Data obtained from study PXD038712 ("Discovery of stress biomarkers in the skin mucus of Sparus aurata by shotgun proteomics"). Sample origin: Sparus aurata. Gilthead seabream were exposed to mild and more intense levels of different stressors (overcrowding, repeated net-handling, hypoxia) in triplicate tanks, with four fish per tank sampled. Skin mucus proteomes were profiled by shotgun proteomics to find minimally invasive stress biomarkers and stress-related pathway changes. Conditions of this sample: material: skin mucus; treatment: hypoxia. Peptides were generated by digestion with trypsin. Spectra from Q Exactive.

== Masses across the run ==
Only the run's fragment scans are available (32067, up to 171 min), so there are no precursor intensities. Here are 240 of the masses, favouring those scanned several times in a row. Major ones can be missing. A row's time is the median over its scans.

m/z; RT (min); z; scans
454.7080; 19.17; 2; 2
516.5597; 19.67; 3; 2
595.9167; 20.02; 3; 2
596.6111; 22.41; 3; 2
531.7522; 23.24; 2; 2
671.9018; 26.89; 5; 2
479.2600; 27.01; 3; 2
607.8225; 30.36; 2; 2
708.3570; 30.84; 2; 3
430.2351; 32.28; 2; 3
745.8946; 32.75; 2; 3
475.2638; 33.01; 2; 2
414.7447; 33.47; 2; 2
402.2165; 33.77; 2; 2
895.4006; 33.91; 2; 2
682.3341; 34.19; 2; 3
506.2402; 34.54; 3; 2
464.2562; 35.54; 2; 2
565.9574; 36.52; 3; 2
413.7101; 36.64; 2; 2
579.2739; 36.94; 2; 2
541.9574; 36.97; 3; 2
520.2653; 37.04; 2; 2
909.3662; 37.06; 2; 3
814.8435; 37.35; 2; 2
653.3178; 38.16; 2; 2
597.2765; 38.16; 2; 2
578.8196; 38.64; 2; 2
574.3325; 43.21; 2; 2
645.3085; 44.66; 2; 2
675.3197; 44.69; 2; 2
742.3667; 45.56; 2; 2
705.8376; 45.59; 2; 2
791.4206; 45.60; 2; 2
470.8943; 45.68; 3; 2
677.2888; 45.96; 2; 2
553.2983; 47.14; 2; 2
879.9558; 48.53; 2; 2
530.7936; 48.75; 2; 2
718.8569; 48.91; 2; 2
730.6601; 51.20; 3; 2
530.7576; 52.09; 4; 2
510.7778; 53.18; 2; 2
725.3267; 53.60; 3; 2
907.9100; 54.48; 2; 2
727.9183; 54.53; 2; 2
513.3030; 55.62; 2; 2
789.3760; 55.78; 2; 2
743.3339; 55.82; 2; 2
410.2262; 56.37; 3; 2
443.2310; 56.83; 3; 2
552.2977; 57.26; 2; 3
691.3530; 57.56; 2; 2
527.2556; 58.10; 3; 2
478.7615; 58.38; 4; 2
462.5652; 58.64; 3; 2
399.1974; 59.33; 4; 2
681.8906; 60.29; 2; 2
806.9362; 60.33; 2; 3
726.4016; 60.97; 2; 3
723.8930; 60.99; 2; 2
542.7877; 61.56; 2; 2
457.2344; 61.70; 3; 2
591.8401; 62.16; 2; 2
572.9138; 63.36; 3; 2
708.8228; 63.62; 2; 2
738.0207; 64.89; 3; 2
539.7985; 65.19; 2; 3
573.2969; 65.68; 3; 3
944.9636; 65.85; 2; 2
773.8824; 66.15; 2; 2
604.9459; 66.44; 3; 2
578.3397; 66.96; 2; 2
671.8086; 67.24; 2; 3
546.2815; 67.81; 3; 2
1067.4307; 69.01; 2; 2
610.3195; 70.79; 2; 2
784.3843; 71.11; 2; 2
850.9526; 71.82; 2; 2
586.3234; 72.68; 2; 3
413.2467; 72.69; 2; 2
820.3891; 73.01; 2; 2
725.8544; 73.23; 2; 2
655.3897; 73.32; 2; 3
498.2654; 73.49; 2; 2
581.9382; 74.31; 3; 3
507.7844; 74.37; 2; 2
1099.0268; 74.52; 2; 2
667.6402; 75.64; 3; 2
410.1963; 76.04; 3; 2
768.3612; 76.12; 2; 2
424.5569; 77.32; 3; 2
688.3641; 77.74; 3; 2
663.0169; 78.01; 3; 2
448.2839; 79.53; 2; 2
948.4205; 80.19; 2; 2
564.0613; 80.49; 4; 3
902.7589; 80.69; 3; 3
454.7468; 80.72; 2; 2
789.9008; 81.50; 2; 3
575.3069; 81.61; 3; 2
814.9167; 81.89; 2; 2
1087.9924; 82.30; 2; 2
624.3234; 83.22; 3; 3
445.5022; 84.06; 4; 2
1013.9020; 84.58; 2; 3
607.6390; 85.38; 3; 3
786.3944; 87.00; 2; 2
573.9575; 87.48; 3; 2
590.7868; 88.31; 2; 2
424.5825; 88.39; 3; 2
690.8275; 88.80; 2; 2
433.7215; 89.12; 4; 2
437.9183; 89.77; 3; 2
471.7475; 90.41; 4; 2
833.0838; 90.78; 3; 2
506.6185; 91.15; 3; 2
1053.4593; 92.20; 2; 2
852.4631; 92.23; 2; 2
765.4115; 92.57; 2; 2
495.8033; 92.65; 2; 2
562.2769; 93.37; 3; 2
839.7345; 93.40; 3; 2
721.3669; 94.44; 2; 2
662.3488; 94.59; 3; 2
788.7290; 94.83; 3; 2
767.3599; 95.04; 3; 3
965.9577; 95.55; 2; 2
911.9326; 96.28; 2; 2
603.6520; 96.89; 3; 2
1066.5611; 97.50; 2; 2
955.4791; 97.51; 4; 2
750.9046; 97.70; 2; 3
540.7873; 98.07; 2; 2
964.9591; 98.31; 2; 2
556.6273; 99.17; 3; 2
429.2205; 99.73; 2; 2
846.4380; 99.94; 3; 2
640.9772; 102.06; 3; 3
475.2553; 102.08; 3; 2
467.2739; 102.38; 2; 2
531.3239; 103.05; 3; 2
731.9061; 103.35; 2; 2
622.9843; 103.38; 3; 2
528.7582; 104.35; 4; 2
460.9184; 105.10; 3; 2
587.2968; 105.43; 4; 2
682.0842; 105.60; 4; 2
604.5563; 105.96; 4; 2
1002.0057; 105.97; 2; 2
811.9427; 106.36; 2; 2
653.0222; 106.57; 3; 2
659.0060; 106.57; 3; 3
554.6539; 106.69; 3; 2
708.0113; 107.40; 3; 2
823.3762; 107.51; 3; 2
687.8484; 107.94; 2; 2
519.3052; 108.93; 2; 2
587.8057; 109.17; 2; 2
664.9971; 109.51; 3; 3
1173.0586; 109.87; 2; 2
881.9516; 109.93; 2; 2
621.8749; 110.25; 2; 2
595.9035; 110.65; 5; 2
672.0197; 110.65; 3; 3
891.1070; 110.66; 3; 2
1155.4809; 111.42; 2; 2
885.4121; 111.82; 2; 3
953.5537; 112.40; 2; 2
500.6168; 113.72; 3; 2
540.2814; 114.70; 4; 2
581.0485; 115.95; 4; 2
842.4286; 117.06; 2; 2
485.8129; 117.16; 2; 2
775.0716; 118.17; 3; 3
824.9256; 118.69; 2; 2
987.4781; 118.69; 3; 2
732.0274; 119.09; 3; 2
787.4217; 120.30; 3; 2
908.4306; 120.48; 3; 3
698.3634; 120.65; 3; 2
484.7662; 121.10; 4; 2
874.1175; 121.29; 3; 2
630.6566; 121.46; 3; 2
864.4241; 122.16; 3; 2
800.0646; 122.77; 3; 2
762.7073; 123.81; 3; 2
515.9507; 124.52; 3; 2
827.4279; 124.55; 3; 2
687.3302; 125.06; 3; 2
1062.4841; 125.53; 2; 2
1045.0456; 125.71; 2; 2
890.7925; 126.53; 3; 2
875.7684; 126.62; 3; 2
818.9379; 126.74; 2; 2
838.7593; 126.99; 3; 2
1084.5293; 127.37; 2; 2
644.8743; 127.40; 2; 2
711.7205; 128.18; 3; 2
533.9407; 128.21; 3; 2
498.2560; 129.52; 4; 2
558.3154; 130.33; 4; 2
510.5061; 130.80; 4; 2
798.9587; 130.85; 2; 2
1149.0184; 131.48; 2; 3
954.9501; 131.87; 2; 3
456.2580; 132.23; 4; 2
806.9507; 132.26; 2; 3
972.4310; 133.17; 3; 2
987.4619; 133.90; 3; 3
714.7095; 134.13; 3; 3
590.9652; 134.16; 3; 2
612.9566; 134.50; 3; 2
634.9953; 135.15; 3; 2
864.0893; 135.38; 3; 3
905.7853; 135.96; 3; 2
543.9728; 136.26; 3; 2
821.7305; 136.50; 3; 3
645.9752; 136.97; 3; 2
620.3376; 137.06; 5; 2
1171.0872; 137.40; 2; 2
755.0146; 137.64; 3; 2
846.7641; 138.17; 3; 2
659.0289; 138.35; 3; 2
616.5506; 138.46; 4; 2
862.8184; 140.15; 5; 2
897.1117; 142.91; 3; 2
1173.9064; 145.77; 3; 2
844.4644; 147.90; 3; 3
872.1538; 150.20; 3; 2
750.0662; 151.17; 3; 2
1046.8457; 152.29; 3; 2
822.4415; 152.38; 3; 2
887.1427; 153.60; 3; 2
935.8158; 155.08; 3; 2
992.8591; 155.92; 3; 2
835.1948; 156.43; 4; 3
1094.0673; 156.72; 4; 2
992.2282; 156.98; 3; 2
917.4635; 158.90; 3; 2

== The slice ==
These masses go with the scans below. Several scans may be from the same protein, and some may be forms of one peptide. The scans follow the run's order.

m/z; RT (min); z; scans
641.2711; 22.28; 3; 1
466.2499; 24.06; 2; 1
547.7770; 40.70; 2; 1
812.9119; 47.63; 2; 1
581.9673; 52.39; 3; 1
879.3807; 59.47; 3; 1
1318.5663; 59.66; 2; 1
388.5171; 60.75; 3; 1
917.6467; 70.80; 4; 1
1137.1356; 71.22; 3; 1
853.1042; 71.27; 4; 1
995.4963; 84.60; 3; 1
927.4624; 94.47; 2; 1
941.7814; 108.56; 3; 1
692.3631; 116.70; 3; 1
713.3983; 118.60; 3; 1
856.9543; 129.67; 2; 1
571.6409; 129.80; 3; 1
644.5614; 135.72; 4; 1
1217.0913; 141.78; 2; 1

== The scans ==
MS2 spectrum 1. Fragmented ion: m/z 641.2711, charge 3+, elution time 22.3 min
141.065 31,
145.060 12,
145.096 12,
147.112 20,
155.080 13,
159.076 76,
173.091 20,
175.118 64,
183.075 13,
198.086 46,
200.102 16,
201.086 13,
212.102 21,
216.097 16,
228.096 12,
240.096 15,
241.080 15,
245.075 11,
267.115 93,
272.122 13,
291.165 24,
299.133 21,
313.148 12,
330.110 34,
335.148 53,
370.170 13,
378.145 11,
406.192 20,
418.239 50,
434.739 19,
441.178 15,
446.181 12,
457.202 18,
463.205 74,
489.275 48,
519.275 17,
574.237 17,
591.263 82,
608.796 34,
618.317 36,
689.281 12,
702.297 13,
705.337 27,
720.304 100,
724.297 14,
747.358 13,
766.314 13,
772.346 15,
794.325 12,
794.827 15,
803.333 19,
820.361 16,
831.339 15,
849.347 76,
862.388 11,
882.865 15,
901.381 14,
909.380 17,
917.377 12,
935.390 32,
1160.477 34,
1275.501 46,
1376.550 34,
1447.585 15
Peaks accounted for: 175.118 = y1 +R, 335.148 = y2 +C[Carbamidomethyl], 803.333 = y14^2, 216.097 = b2 +SQ, 794.325 = b15^2, 228.096 = y3-NH3^2, 198.086 = b2-H2O, 299.133 = b3-H2O, 794.827 = b15^2 iso1
Putative peptide: SQTM[Oxidation]EGLSGNC[Carbamidomethyl]PATHC[Carbamidomethyl]R
Conf.: probable
Source protein: Homeobox C13a (HOXC13, A0A671X7R2)
Likely interfering peptide: KQEEAEGEADKTEEQDEEAGSVR [z=4] - 418.239 = y4, 489.275 = y5, 618.317 = y6, 747.358 = y7, 772.346 = b7, 862.388 = y8, 901.381 = b8

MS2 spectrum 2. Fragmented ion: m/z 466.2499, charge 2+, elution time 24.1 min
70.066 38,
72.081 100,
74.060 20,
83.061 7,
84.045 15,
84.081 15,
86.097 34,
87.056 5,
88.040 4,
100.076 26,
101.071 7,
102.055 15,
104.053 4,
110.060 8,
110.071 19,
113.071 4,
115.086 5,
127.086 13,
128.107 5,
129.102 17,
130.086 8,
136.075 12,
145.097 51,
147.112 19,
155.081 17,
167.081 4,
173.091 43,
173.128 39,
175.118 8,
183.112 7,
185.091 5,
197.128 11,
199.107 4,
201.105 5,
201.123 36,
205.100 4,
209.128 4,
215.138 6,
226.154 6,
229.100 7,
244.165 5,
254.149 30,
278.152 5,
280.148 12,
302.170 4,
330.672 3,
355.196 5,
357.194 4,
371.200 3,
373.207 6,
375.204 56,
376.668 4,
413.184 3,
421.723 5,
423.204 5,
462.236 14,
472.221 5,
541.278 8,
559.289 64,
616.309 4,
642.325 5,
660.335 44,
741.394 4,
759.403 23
Peaks accounted for: 147.112 = y1 +K, 278.152 = y2 +M, 375.204 = y3 +P, 462.236 = y4 +S, 559.289 = y5 +P, 280.148 = y5^2, 660.335 = y6 +T, 330.672 = y6^2, 759.403 = y7 +V, 173.091 = b2 +AT, 373.207 = b4 +VT, 129.102 = y1-H2O, 130.086 = y1-NH3, 357.194 = y3-H2O, 541.278 = y5-H2O, 642.325 = y6-H2O, 741.394 = y7-H2O, 371.200 = y7-H2O^2, 421.723 = y8-H2O^2, 155.081 = b2-H2O, 254.149 = b3-H2O, 355.196 = b4-H2O, 145.097 = a2, 244.165 = a3, 167.081 = int. PS-H2O, 173.128 = int. TV-CO, 183.112 = int. TV-H2O, 185.091 = int. PS, 199.107 = int. TP, 201.105 = int. PM-CO, 201.123 = int. TV, 229.100 = int. PM, 302.170 = int. TVT, 413.184 = int. PSPM, 70.066 = Imm-P, 72.081 = Imm-V, 74.060 = Imm-T, 84.081 = Imm-K-NH3, 104.053 = Imm-M
Putative peptide: ATVTPSPMK
Conf.: secure
Source protein: Nuclear casein kinase and cyclin-dependent kinase substrate 1a (NUCKS1, A0A671VQ58)

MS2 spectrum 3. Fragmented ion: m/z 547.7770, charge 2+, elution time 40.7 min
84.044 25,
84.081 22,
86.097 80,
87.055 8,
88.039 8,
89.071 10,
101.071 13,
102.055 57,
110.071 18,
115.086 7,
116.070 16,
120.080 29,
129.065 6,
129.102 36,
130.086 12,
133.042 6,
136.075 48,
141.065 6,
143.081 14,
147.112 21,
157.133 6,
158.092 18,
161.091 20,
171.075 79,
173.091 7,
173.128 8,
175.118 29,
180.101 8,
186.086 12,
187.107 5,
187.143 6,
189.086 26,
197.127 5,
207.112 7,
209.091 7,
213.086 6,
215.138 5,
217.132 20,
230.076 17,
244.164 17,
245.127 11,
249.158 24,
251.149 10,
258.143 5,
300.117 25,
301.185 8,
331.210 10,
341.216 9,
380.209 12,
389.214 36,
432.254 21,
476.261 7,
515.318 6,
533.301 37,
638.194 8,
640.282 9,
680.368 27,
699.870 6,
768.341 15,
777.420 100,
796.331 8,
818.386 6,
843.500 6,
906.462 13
Peaks accounted for: 175.118 = y1 +R, 331.210 = y3 +GV, 432.254 = y4 +T, 533.301 = y5 +T, 680.368 = y6 +F, 777.420 = y7 +P, 389.214 = y7^2, 906.462 = y8 +E, 189.086 = b2 +ST, 158.092 = y1-NH3, 380.209 = y7-H2O^2, 171.075 = b2-H2O, 300.117 = b3-H2O, 161.091 = a2, 217.132 = int. PF-CO, 245.127 = int. PF, 258.143 = int. TGV, 84.044 = Imm-E-H2O, 102.055 = Imm-E, 120.080 = Imm-F
Putative peptide: STEPFTTGVR
Conf.: secure
Source protein: SEC24 homolog C, COPII coat complex component (sec24c, A0A671WJJ9)

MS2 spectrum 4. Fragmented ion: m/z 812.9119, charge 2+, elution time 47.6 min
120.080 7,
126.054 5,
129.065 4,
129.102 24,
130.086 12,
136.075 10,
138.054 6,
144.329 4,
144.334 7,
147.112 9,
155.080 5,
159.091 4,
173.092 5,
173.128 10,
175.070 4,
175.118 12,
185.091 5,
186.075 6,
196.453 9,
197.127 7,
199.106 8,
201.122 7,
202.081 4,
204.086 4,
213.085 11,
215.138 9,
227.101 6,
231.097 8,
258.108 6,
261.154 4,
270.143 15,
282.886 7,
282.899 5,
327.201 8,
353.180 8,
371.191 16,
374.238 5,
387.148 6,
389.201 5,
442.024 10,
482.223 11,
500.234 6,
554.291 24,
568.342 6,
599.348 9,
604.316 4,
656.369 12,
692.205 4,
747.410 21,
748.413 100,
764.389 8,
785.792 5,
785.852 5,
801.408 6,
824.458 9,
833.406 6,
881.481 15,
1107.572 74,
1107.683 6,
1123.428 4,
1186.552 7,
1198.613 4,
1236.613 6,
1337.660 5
Peaks accounted for: 147.112 = y1 +K, 599.348 = y5, 656.369 = y6 +G, 824.458 = y8 +PA, 881.481 = y9 +G, 1107.572 = y11 +PE, 554.291 = y11^2, 1236.613 = y12 +E, 1337.660 = y13 +T, 175.070 = b2 +SS, 389.201 = b4 +IT, 129.102 = y1-H2O, 130.086 = y1-NH3, 270.143 = b3-H2O, 371.191 = b4-H2O, 500.234 = b5-H2O
Putative peptide: SSITEPEGPAGPNIQK
Conf.: secure
Source protein: Tumor protein p53 binding protein, 2a (TP53BP2, A0A671YSS8)

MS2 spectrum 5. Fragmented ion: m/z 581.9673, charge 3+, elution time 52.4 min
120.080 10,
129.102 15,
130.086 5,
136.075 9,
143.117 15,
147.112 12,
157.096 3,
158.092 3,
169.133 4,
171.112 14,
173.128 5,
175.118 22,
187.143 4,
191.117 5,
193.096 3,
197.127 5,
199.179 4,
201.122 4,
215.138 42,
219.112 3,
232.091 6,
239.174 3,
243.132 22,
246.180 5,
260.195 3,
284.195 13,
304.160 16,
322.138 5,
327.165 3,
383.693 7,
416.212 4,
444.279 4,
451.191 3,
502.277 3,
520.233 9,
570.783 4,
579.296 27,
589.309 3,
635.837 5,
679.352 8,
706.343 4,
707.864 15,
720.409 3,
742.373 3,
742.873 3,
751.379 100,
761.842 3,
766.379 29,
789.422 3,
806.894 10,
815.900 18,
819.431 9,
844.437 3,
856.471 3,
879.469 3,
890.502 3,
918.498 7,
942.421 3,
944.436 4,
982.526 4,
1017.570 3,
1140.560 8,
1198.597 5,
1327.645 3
Peaks accounted for: 175.118 = y1 +R, 304.160 = y2 +E, 520.233 = y4 +SE, 579.296 = y10^2, 635.837 = y11^2 +L, 679.352 = y12^2 +S, 707.864 = y13^2 +G, 751.379 = y14^2 +S, 815.900 = y15^2 +E, 243.132 = b2 +LE, 158.092 = y1-NH3, 944.436 = y8-NH3, 1140.560 = y10-NH3, 570.783 = y10-NH3^2, 742.373 = y14-H2O^2, 742.873 = y14-NH3^2, 806.894 = y15-H2O^2, 215.138 = a2, 143.117 = int. VA-CO, 169.133 = int. PV-CO, 171.112 = int. VA, 173.128 = int. SL-CO, 197.127 = int. PV, 201.122 = int. SL, 232.091 = int. SGS
Putative peptide: LESGSLPVAVRDSEER
Conf.: secure
Source protein: SEC24 homolog C, COPII coat complex component (sec24c, A0A671WJJ9)

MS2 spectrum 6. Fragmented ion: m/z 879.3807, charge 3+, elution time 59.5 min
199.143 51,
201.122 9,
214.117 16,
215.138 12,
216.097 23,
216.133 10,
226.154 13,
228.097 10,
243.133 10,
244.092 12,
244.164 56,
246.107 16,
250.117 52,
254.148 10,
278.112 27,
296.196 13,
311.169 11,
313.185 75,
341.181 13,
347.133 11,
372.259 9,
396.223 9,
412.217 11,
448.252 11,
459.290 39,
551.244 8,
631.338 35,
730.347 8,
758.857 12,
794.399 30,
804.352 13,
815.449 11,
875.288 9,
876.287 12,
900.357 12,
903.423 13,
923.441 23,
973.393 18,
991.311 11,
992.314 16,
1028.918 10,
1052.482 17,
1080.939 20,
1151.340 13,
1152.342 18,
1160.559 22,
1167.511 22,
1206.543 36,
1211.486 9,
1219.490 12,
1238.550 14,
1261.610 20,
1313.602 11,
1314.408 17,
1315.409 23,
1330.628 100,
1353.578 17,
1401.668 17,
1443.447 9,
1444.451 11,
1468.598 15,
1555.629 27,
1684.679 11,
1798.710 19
Peaks accounted for: 244.164 = y2 +PK, 372.259 = y3 +K, 459.290 = y4 +S, 631.338 = y6 +GD, 794.399 = y7 +Y, 923.441 = y8 +E, 1052.482 = y9 +E, 1167.511 = y10 +D, 1238.550 = y11 +A, 1353.578 = y12 +D, 1468.598 = y13 +D, 1555.629 = y14 +S, 1684.679 = y15 +E, 1798.710 = y16 +N, 973.393 = y17^2 +F, 1080.939 = y19^2 +SQ, 1219.490 = y21^2 +NY, 199.143 = b2 +VV, 313.185 = b3 +N, 226.154 = y2-H2O, 1028.918 = y18-NH3^2, 214.117 = int. VN, 216.097 = int. SQ, 216.133 = int. SK, 244.092 = int. NE, 250.117 = int. NY-CO, 278.112 = int. NY
Putative peptide: VVNYSQFNESDDADEEYGDSKPK
Conf.: secure
Source protein: Nuclear casein kinase and cyclin-dependent kinase substrate 1a (NUCKS1, A0A671VQ58)

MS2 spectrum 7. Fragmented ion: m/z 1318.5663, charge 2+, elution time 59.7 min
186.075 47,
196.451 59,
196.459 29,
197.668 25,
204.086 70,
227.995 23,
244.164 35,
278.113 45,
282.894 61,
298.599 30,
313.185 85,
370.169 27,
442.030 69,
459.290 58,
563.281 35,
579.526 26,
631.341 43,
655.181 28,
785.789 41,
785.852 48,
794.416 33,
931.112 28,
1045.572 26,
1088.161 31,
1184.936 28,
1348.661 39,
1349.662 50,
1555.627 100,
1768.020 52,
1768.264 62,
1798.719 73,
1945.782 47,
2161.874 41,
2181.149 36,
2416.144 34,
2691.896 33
Same neutral mass as scan 6, in a different charge state and at about the same time. Recurring here: that scan's b3, y2, y4, y6, y14 and y16.
Peaks accounted for: 244.164 = y2 +PK, 459.290 = y4 +SK, 631.341 = y6 +GD, 1555.627 = y14, 1798.719 = y16 +NE, 1945.782 = y17 +F, 313.185 = b3 +VVN, 563.281 = b5 +YS
Putative peptide: VVNYSQFNESDDADEEYGDSKPK
Conf.: probable
Source protein: Nuclear casein kinase and cyclin-dependent kinase substrate 1a (NUCKS1, A0A671VQ58)

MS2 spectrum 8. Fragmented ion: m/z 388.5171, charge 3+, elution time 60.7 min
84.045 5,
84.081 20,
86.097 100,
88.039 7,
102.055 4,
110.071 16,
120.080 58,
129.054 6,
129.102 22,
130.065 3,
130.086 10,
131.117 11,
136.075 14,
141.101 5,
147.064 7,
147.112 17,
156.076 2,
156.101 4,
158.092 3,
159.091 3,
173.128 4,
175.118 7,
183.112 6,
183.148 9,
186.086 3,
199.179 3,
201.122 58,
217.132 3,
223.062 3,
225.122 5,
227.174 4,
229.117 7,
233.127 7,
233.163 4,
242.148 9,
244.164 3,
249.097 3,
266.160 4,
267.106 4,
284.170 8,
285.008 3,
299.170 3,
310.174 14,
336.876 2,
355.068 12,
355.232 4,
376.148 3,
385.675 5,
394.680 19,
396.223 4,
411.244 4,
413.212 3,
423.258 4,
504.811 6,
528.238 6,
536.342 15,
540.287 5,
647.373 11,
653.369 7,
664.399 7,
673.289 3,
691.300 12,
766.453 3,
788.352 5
Peaks accounted for: 147.112 = y1 +K, 284.170 = y2 +H, 413.212 = y3 +E, 528.238 = y4 +D, 691.300 = y5 +Y, 788.352 = y6 +P, 394.680 = y6^2, 229.117 = b2 +DL, 129.102 = y1-H2O, 130.086 = y1-NH3, 266.160 = y2-H2O, 673.289 = y5-H2O, 385.675 = y6-H2O^2, 88.039 = a1, 201.122 = a2, 249.097 = int. EH-H2O, 267.106 = int. EH, 376.148 = int. PYD, 84.045 = Imm-E-H2O, 84.081 = Imm-K-NH3, 86.097 = Imm-L/I, 102.055 = Imm-E, 110.071 = Imm-H, 120.080 = Imm-F, 136.075 = Imm-Y
Putative peptide: DLFPYDEHK
Conf.: secure
Source protein: Heparin binding growth factor (HDGF, A0A671VY78)

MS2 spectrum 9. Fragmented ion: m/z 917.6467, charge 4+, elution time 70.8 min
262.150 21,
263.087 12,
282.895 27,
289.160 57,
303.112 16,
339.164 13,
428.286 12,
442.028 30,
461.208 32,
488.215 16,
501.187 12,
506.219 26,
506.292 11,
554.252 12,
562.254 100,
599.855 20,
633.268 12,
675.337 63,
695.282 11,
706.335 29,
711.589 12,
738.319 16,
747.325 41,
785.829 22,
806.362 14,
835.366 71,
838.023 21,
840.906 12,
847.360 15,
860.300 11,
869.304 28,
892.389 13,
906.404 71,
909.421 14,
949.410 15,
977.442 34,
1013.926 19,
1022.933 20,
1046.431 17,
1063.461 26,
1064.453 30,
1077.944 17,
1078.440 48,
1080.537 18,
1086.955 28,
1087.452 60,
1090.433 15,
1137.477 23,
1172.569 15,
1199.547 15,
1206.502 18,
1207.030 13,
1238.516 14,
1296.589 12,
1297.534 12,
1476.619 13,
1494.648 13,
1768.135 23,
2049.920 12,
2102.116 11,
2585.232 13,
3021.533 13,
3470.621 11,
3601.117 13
Peaks accounted for: 289.160 = y2 +NR, 461.208 = y4 +GD, 562.254 = y5 +T, 675.337 = y6 +I, 835.366 = y7 +C[Carbamidomethyl], 906.404 = y8 +A, 977.442 = y9 +A, 1137.477 = y10 +C[Carbamidomethyl], 1238.516 = y11 +T, 747.325 = y14^2 +PTG, 1086.955 = b18^2, 1476.619 = y14-NH3, 738.319 = y14-H2O^2, 554.252 = b5-H2O, 1199.547 = b11-NH3, 1013.926 = b17-NH3^2, 1077.944 = b18-H2O^2, 1078.440 = b18-NH3^2, 303.112 = int. C[Carbamidomethyl]AA, 1087.452 = b18^2 iso1
Putative peptide: QKAEDAHIDAHYYEQDEEPTGTC[Carbamidomethyl]AAC[Carbamidomethyl]ITGDNR via the M+2 peak
Conf.: probable
Source protein: adenosine kinase (ADK, A0A671YU26)

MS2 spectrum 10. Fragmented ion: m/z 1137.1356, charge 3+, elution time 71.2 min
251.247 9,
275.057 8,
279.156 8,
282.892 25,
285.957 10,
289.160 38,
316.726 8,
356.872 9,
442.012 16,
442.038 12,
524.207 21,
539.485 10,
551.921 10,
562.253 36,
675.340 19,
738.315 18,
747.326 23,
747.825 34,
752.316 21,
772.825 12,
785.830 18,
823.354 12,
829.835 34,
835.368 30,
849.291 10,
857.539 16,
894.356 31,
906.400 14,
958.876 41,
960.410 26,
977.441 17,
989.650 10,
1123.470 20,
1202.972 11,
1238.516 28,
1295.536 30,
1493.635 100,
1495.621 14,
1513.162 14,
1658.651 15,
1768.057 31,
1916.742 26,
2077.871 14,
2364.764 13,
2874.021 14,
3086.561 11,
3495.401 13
Peaks accounted for: 289.160 = y2 +NR, 562.253 = y5 +TGD, 675.340 = y6 +I, 835.368 = y7 +C[Carbamidomethyl], 906.400 = y8 +A, 977.441 = y9 +A, 1238.516 = y11 +TC[Carbamidomethyl], 1295.536 = y12 +G, 1493.635 = y14 +PT, 747.326 = y14^2, 524.207 = b5, 752.316 = b7 +ID, 823.354 = b8 +A, 960.410 = b9 +H, 1123.470 = b10 +Y, 1658.651 = b14, 829.835 = b14^2, 894.356 = b15^2 +E, 1916.742 = b16 +E, 958.876 = b16^2, 738.315 = y14-H2O^2, 747.825 = y14^2 iso1
Putative peptide: AEDAHIDAHYYEQDEEPTGTC[Carbamidomethyl]AAC[Carbamidomethyl]ITGDNR
Conf.: secure
Source protein: adenosine kinase (ADK, A0A671YU26)

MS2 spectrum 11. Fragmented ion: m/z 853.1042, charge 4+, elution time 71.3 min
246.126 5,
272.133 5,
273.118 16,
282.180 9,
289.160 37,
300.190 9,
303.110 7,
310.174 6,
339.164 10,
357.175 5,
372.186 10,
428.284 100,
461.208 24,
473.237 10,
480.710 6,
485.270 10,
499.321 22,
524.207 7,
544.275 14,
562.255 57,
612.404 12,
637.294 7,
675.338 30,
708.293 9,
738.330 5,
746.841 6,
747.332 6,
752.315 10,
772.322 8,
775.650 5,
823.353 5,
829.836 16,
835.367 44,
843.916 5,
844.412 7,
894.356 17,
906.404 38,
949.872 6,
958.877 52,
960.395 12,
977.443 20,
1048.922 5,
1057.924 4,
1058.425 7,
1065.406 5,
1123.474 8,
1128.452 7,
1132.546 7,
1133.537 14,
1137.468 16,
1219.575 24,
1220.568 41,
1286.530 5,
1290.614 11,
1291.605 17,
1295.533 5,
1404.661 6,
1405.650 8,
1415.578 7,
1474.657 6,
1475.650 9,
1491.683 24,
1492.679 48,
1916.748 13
The same neutral mass as scan 10, in a different charge state and at about the same time. Shared peaks include scan 10's b16^2, y2, y5, y6, y7, y8, y9 and y12.
Peaks accounted for: 289.160 = y2 +NR, 461.208 = y4 +GD, 562.255 = y5 +T, 675.338 = y6 +I, 835.367 = y7 +C[Carbamidomethyl], 906.404 = y8 +A, 977.443 = y9 +A, 1137.468 = y10 +C[Carbamidomethyl], 1295.533 = y12 +GT, 524.207 = b5, 637.294 = b6 +I, 752.315 = b7 +D, 823.353 = b8 +A, 480.710 = b9^2 +H, 1123.474 = b10 +Y, 1286.530 = b11 +Y, 1415.578 = b12 +E, 708.293 = b12^2, 772.322 = b13^2 +Q, 829.836 = b14^2 +D, 894.356 = b15^2 +E, 1916.748 = b16 +E, 958.877 = b16^2, 1057.924 = b18^2 +PT, 272.133 = y2-NH3, 273.118 = y5-NH3^2, 949.872 = b16-H2O^2, 1048.922 = b18-H2O^2, 1128.452 = b20-NH3^2, 303.110 = int. C[Carbamidomethyl]AA, 357.175 = int. PTGT, 1058.425 = b18^2 iso1
Putative peptide: AEDAHIDAHYYEQDEEPTGTC[Carbamidomethyl]AAC[Carbamidomethyl]ITGDNR
Conf.: secure
Source protein: adenosine kinase (ADK, A0A671YU26)

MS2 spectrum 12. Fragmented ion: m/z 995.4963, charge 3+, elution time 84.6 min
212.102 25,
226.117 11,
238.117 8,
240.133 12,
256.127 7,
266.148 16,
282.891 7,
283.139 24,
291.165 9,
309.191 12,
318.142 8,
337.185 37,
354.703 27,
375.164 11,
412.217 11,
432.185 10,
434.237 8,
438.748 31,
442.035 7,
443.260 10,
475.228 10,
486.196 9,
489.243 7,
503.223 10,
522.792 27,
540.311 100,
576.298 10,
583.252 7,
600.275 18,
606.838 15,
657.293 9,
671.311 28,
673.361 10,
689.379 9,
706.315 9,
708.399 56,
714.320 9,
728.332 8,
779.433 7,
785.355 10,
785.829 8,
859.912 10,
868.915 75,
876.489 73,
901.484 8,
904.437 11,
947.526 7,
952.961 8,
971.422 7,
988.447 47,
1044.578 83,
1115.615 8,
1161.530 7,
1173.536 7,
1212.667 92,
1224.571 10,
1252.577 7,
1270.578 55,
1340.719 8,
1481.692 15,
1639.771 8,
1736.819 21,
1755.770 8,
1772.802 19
Peaks accounted for: 443.260 = y4, 540.311 = y5 +P, 708.399 = y7 +PA, 354.703 = y7^2, 779.433 = y8 +A, 876.489 = y9 +P, 438.748 = y9^2, 947.526 = y10 +A, 1044.578 = y11 +P, 522.792 = y11^2, 1115.615 = y12 +A, 1212.667 = y13 +P, 606.838 = y13^2, 1340.719 = y15 +GA, 283.139 = b3 +GPQ, 600.275 = b6 +PGY, 671.311 = b7 +A, 728.332 = b8 +G, 988.447 = b10 +PY, 1270.578 = b13 +PGQ, 1772.802 = b18, 583.252 = b6-NH3, 971.422 = b10-NH3, 1252.577 = b13-H2O, 1755.770 = b18-NH3, 212.102 = int. PN, 226.117 = int. PQ, 240.133 = int. APA, 266.148 = int. PAP, 318.142 = int. PGY, 337.185 = int. APAP, 375.164 = int. PNY, 432.185 = int. PNYG, 434.237 = int. PAPAP, 503.223 = int. QPNY, 657.293 = int. PGQPNY
Putative peptide: GPQPGYAGPYPGQPNYGAPAPAPAPAPPAQK
Conf.: secure
Source protein: SEC24 homolog C, COPII coat complex component (sec24c, A0A671WJJ9)

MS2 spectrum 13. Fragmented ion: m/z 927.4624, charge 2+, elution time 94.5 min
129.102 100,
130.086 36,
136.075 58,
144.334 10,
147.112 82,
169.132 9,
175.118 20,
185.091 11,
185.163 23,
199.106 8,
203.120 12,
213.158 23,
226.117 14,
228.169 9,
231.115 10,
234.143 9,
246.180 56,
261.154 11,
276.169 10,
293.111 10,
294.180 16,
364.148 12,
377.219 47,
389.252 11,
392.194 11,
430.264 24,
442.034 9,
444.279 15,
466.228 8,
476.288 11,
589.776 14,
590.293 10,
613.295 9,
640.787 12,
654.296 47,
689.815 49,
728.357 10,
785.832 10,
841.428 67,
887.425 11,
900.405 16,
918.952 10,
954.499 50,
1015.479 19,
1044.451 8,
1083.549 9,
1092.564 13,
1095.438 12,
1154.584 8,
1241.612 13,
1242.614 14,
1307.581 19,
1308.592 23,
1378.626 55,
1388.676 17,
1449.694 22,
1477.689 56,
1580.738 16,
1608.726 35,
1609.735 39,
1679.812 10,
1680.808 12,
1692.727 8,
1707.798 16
Peaks accounted for: 147.112 = y1 +K, 246.180 = y2 +V, 430.264 = y4 +PS, 590.293 = y5 +C[Carbamidomethyl], 954.499 = y9, 1083.549 = y10 +E, 1154.584 = y11 +A, 1241.612 = y12 +S, 1388.676 = y13 +F, 841.428 = y16^2 +PPV, 466.228 = b5, 613.295 = b6 +F, 900.405 = b9 +SAE, 1608.726 = b16, 1707.798 = b17 +V, 129.102 = y1-H2O, 130.086 = y1-NH3, 228.169 = y2-H2O, 1580.738 = a16, 294.180 = int. PPV, 1242.614 = y12 iso1, 1609.735 = b16 iso1
Putative peptide: GDPPVFSAEPGPIC[Carbamidomethyl]PSVK
Conf.: secure
Source protein: NACHT domain-containing protein (A0A671Y4N1)
Likely interfering peptide: VLEEMREQYEAVMVK [z=2] - 213.158 = b2, 377.219 = y3, 476.288 = y4, 887.425 = b7, 1015.479 = b8, 1307.581 = b10, 1378.626 = b11, 1477.689 = b12

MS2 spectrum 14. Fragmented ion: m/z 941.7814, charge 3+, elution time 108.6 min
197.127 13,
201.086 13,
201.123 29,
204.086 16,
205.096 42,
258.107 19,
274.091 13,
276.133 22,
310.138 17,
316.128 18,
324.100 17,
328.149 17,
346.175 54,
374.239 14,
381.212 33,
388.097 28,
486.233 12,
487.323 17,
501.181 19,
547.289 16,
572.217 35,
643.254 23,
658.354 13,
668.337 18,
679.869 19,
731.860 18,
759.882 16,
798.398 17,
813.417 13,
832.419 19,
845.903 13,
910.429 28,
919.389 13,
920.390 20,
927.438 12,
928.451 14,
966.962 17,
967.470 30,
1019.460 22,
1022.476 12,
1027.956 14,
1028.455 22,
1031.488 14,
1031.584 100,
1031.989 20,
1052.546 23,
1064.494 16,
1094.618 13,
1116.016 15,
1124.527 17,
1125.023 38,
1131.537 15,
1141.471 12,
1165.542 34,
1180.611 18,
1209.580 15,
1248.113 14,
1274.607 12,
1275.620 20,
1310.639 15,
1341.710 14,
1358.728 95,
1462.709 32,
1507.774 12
Peaks accounted for: 798.398 = y7, 927.438 = y8 +E, 1064.494 = y9 +H, 1165.542 = y10 +T, 1462.709 = y13 +PTV, 731.860 = y13^2, 845.903 = y15^2 +NN, 910.429 = y16^2 +E, 966.962 = y17^2 +I, 1031.488 = y18^2 +E, 1124.527 = y19^2 +W, 1209.580 = y21^2 +GL, 205.096 = b2 +GF, 276.133 = b3 +A, 1022.476 = y18-H2O^2, 1116.016 = y19-NH3^2, 258.107 = int. AEG, 486.233 = int. EGLW, 967.470 = y17^2 iso1, 1031.989 = y18^2 iso1, 1125.023 = y19^2 iso1
Putative peptide: GFAEGLWEIENNPTVTHEGYESSKK via the M+1 peak
Conf.: secure
Source protein: Heparin binding growth factor (HDGF, A0A671VY78)

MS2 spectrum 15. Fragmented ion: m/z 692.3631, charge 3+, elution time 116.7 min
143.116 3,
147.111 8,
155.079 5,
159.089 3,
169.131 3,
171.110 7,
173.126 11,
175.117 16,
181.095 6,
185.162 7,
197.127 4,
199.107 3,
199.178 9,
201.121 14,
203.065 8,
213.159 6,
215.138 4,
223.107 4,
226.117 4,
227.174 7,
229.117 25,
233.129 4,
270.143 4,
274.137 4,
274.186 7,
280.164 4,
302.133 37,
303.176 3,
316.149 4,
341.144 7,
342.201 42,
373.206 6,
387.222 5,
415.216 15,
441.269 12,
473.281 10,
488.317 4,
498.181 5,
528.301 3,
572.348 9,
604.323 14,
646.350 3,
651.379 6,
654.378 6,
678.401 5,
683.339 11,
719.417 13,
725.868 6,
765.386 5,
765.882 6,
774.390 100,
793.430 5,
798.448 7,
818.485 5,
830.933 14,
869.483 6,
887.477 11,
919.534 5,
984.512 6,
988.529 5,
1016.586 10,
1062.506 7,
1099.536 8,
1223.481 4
Peaks accounted for: 175.117 = y1 +R, 678.401 = y5, 793.430 = y6 +D, 604.323 = y10^2, 725.868 = y13^2 +GAD, 774.390 = y14^2 +P, 830.933 = y15^2 +L, 887.477 = y16^2 +L, 203.065 = b2 +SD, 302.133 = b3 +V, 415.216 = b4 +L, 528.301 = b5 +L, 765.386 = y14-H2O^2, 765.882 = y14-NH3^2, 274.137 = a3, 387.222 = a4, 155.079 = int. PG, 173.126 = int. SL-CO, 185.162 = int. VL-CO, 199.178 = int. LL-CO, 201.121 = int. SL, 213.159 = int. VL, 226.117 = int. PGA, 227.174 = int. LL, 229.117 = int. LD, 316.149 = int. SLD, 341.144 = int. PGAD, 441.269 = int. DVLL
Putative peptide: SDVLLPGADVSLDDRAYLR
Conf.: secure
Source protein: SEC24 homolog C, COPII coat complex component (sec24c, A0A671WJJ9)

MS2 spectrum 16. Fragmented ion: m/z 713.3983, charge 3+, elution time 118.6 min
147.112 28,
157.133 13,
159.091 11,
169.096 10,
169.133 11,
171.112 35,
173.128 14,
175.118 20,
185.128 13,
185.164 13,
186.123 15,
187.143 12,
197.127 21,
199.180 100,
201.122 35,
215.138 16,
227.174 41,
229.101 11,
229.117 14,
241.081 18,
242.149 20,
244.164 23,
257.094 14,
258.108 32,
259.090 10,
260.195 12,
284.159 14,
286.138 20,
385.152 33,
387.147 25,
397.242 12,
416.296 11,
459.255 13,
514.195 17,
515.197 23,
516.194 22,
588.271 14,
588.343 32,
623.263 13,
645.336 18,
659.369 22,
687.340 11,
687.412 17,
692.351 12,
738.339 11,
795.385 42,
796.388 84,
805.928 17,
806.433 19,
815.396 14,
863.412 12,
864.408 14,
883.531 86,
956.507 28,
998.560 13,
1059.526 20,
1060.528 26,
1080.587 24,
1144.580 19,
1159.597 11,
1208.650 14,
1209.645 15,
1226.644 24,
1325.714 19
Peaks accounted for: 147.112 = y1 +K, 260.195 = y2 +L, 416.296 = y3 +R, 588.343 = y5 +GD, 687.412 = y6 +V, 883.531 = y8 +PV, 998.560 = y9 +D, 1226.644 = y11 +NN, 1325.714 = y12 +V, 805.928 = y15^2 +GDI, 956.507 = y18^2 +TSI, 227.174 = b2 +LI, 397.242 = b4-H2O, 199.180 = a2, 286.138 = int. IGD, 806.433 = y15^2 iso1
Putative peptide: LITSIGDIVNNDPVVGDRLK
Conf.: secure
Source protein: Alpha-1,4 glucan phosphorylase (PYGM, A0A671VHS9)

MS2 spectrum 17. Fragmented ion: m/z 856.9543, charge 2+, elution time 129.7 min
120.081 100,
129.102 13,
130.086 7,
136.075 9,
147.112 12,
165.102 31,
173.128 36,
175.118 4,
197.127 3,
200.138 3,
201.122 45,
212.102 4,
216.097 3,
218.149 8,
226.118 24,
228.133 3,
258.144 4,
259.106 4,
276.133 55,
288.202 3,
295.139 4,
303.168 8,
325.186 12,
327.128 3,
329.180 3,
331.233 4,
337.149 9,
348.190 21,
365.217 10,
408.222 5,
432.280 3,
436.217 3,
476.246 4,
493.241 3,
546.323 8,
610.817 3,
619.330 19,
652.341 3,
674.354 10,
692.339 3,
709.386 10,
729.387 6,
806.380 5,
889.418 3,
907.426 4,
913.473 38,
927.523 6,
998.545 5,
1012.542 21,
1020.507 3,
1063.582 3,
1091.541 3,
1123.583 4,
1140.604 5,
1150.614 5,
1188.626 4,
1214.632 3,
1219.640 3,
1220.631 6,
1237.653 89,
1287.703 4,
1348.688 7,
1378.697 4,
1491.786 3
Peaks accounted for: 147.112 = y1 +K, 218.149 = y2 +A, 331.233 = y3 +L, 432.280 = y4 +T, 546.323 = y5 +N, 709.386 = y6 +Y, 913.473 = y8 +GF, 1012.542 = y9 +V, 1140.604 = y10 +Q, 1237.653 = y11 +P, 619.330 = y11^2, 201.122 = b2 +SL, 348.190 = b3 +F, 476.246 = b4 +Q, 129.102 = y1-H2O, 130.086 = y1-NH3, 200.138 = y2-H2O, 1123.583 = y10-NH3, 1219.640 = y11-H2O, 1220.631 = y11-NH3, 610.817 = y11-NH3^2, 1348.688 = y12-NH3, 674.354 = y12-H2O^2, 173.128 = a2, 216.097 = int. NT, 226.118 = int. QP, 228.133 = int. QV, 276.133 = int. FQ, 325.186 = int. PQV, 329.180 = int. NTL, 692.339 = int. PQVGFY, 120.081 = Imm-F, 136.075 = Imm-Y
Putative peptide: SLFQPQVGFYNTLAK
Conf.: secure
Source protein: SEC24 homolog C, COPII coat complex component (sec24c, A0A671WJJ9)

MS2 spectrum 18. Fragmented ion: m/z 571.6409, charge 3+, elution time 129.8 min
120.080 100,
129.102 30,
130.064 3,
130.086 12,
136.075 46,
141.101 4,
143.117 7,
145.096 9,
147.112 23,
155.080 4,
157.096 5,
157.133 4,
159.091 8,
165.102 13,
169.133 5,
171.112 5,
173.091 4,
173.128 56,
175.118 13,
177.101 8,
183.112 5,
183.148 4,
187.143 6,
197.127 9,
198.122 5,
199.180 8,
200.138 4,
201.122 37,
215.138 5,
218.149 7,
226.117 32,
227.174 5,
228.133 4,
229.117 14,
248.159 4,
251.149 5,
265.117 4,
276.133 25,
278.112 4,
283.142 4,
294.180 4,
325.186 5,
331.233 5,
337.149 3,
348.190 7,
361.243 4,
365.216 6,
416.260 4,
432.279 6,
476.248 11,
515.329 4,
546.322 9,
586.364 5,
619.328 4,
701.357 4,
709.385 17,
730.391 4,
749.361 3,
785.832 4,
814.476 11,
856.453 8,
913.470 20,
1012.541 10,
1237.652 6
The same neutral mass as scan 17, at another charge and at about the same time. Shared peaks include that scan's y3, y4, y5, y6, y8, y9, y11 and y11^2.
Peaks accounted for: 147.112 = y1 +K, 218.149 = y2 +A, 331.233 = y3 +L, 432.279 = y4 +T, 546.322 = y5 +N, 709.385 = y6 +Y, 856.453 = y7 +F, 913.470 = y8 +G, 1012.541 = y9 +V, 1237.652 = y11 +PQ, 619.328 = y11^2, 201.122 = b2 +SL, 348.190 = b3 +F, 476.248 = b4 +Q, 701.357 = b6 +PQ, 129.102 = y1-H2O, 130.086 = y1-NH3, 200.138 = y2-H2O, 183.112 = b2-H2O, 173.128 = a2, 157.096 = int. VG, 187.143 = int. TL-CO, 197.127 = int. TL-H2O, 198.122 = int. QP-CO, 215.138 = int. TL, 226.117 = int. QP, 228.133 = int. QV, 276.133 = int. FQ, 278.112 = int. YN, 325.186 = int. PQV, 120.080 = Imm-F, 136.075 = Imm-Y
Putative peptide: SLFQPQVGFYNTLAK
Conf.: secure
Source protein: SEC24 homolog C, COPII coat complex component (sec24c, A0A671WJJ9)

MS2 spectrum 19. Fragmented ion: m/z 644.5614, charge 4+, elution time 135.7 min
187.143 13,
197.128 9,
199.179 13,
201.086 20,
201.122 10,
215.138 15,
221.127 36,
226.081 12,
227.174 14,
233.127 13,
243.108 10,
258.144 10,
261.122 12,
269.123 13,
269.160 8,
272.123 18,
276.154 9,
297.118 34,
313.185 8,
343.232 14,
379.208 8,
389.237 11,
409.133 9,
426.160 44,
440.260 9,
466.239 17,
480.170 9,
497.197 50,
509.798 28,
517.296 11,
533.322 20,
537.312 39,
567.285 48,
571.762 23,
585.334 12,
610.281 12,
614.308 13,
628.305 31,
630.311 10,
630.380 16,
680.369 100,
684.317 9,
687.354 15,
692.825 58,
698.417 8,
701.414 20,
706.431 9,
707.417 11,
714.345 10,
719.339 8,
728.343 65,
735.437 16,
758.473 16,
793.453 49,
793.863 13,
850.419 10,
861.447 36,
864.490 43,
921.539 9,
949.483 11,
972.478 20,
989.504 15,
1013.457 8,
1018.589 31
Peaks accounted for: 276.154 = y2 +EK, 389.237 = y3 +L, 517.296 = y4 +Q, 630.380 = y5 +L, 701.414 = y6 +A, 861.447 = y7 +C[Carbamidomethyl], 989.504 = y8 +Q, 571.762 = b10^2, 628.305 = b11^2 +L, 692.825 = b12^2 +E, 728.343 = b13^2 +A, 793.863 = b14^2 +M, 258.144 = y2-H2O, 972.478 = y8-NH3, 684.317 = b12-NH3^2, 719.339 = b13-H2O^2, 313.185 = int. ALQ
Putative peptide: KPERDEWGSGLEAMQC[Carbamidomethyl]ALQLEK
Conf.: secure
Source protein: Ferritin (LOC115576013, A0A671X9N9)

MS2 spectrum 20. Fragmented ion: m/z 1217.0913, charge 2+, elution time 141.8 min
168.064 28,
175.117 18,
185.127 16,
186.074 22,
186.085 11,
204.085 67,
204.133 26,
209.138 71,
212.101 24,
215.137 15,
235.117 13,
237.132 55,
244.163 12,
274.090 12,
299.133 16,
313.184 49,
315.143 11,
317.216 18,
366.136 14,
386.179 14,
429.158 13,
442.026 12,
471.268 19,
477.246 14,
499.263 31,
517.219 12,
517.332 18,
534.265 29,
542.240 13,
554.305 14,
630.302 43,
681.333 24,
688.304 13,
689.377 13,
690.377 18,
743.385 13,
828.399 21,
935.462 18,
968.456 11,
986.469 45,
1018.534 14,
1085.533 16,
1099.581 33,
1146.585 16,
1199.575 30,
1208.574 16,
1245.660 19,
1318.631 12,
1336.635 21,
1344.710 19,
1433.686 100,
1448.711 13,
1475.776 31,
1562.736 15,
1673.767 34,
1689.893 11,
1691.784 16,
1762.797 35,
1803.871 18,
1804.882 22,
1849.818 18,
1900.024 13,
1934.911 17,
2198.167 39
Peaks accounted for: 204.133 = y2 +GK, 317.216 = y3 +I, 477.246 = y4 +C[Carbamidomethyl], 534.265 = y5 +G, 681.333 = y6 +F, 828.399 = y7 +F, 986.469 = y9 +GT, 1085.533 = y10 +V, 1199.575 = y11 +N, 1336.635 = y12 +H, 1433.686 = y13 +P, 1562.736 = y14 +E, 1803.871 = y16 +IQ, 1934.911 = y17 +M, 185.127 = b2 +LA, 313.184 = b3 +Q, 499.263 = b4 +W, 630.302 = b5 +M, 743.385 = b6 +I, 968.456 = y9-H2O, 1318.631 = y12-H2O, 1673.767 = y15-NH3, 471.268 = a4, 1208.574 = prec-NH3^2, 235.117 = int. PH, 315.143 = int. QW, 386.179 = int. AQW, 517.219 = int. AQWM, 1804.882 = y16 iso1
Putative peptide: LAQWMIQEPHNVGTFFGC[Carbamidomethyl]IGK
Conf.: secure
Source protein: adenosine kinase (ADK, A0A671YU26)

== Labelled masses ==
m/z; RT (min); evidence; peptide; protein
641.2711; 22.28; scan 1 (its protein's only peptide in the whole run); SQTM[Oxidation]EGLSGNC[Carbamidomethyl]PATHC[Carbamidomethyl]R; HOXC13 (rests on one peptide)
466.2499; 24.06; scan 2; ATVTPSPMK; NUCKS1
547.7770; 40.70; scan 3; STEPFTTGVR; sec24c
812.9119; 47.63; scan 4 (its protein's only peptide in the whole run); SSITEPEGPAGPNIQK; TP53BP2 (rests on one peptide)
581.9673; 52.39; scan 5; LESGSLPVAVRDSEER; sec24c
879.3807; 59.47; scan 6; VVNYSQFNESDDADEEYGDSKPK; NUCKS1
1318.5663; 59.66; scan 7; VVNYSQFNESDDADEEYGDSKPK; NUCKS1
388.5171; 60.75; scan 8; DLFPYDEHK; HDGF
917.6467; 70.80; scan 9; QKAEDAHIDAHYYEQDEEPTGTC[Carbamidomethyl]AAC[Carbamidomethyl]ITGDNR via the M+2 peak; ADK
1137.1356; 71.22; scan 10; AEDAHIDAHYYEQDEEPTGTC[Carbamidomethyl]AAC[Carbamidomethyl]ITGDNR; ADK
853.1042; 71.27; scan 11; AEDAHIDAHYYEQDEEPTGTC[Carbamidomethyl]AAC[Carbamidomethyl]ITGDNR; ADK
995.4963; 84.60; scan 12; GPQPGYAGPYPGQPNYGAPAPAPAPAPPAQK; sec24c
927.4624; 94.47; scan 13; GDPPVFSAEPGPIC[Carbamidomethyl]PSVK; NACHT domain-containing protein (A0A671Y4N1)
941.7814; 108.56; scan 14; GFAEGLWEIENNPTVTHEGYESSKK via the M+1 peak; HDGF
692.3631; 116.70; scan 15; SDVLLPGADVSLDDRAYLR; sec24c
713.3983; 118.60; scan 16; LITSIGDIVNNDPVVGDRLK; PYGM
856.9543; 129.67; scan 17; SLFQPQVGFYNTLAK; sec24c
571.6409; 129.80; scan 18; SLFQPQVGFYNTLAK; sec24c
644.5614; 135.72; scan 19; KPERDEWGSGLEAMQC[Carbamidomethyl]ALQLEK; Ferritin (A0A671X9N9)
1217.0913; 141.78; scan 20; LAQWMIQEPHNVGTFFGC[Carbamidomethyl]IGK; ADK

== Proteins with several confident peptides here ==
- Scans 2, 6 and 7: 2 peptides of Nuclear casein kinase and cyclin-dependent kinase substrate 1a (NUCKS1, A0A671VQ58). These scans cover residues 10-32 and 219-227 of its 303 residues.
- Scans 3, 5, 12, 15, 17 and 18: 5 peptides of SEC24 homolog C, COPII coat complex component (sec24c, A0A671WJJ9). These scans cover residues 430-460, 504-513, 834-848, 1077-1095 and 1120-1135 of its 1278 residues.
- Scans 8 and 14: 2 peptides of Heparin binding growth factor (HDGF, A0A671VY78). These scans cover residues 62-70 and 81-105 of its 262 residues.
- Scans 9, 10, 11 and 20: 3 peptides of adenosine kinase (ADK, A0A671YU26). These scans cover residues 98-118 and 127-158 of its 405 residues.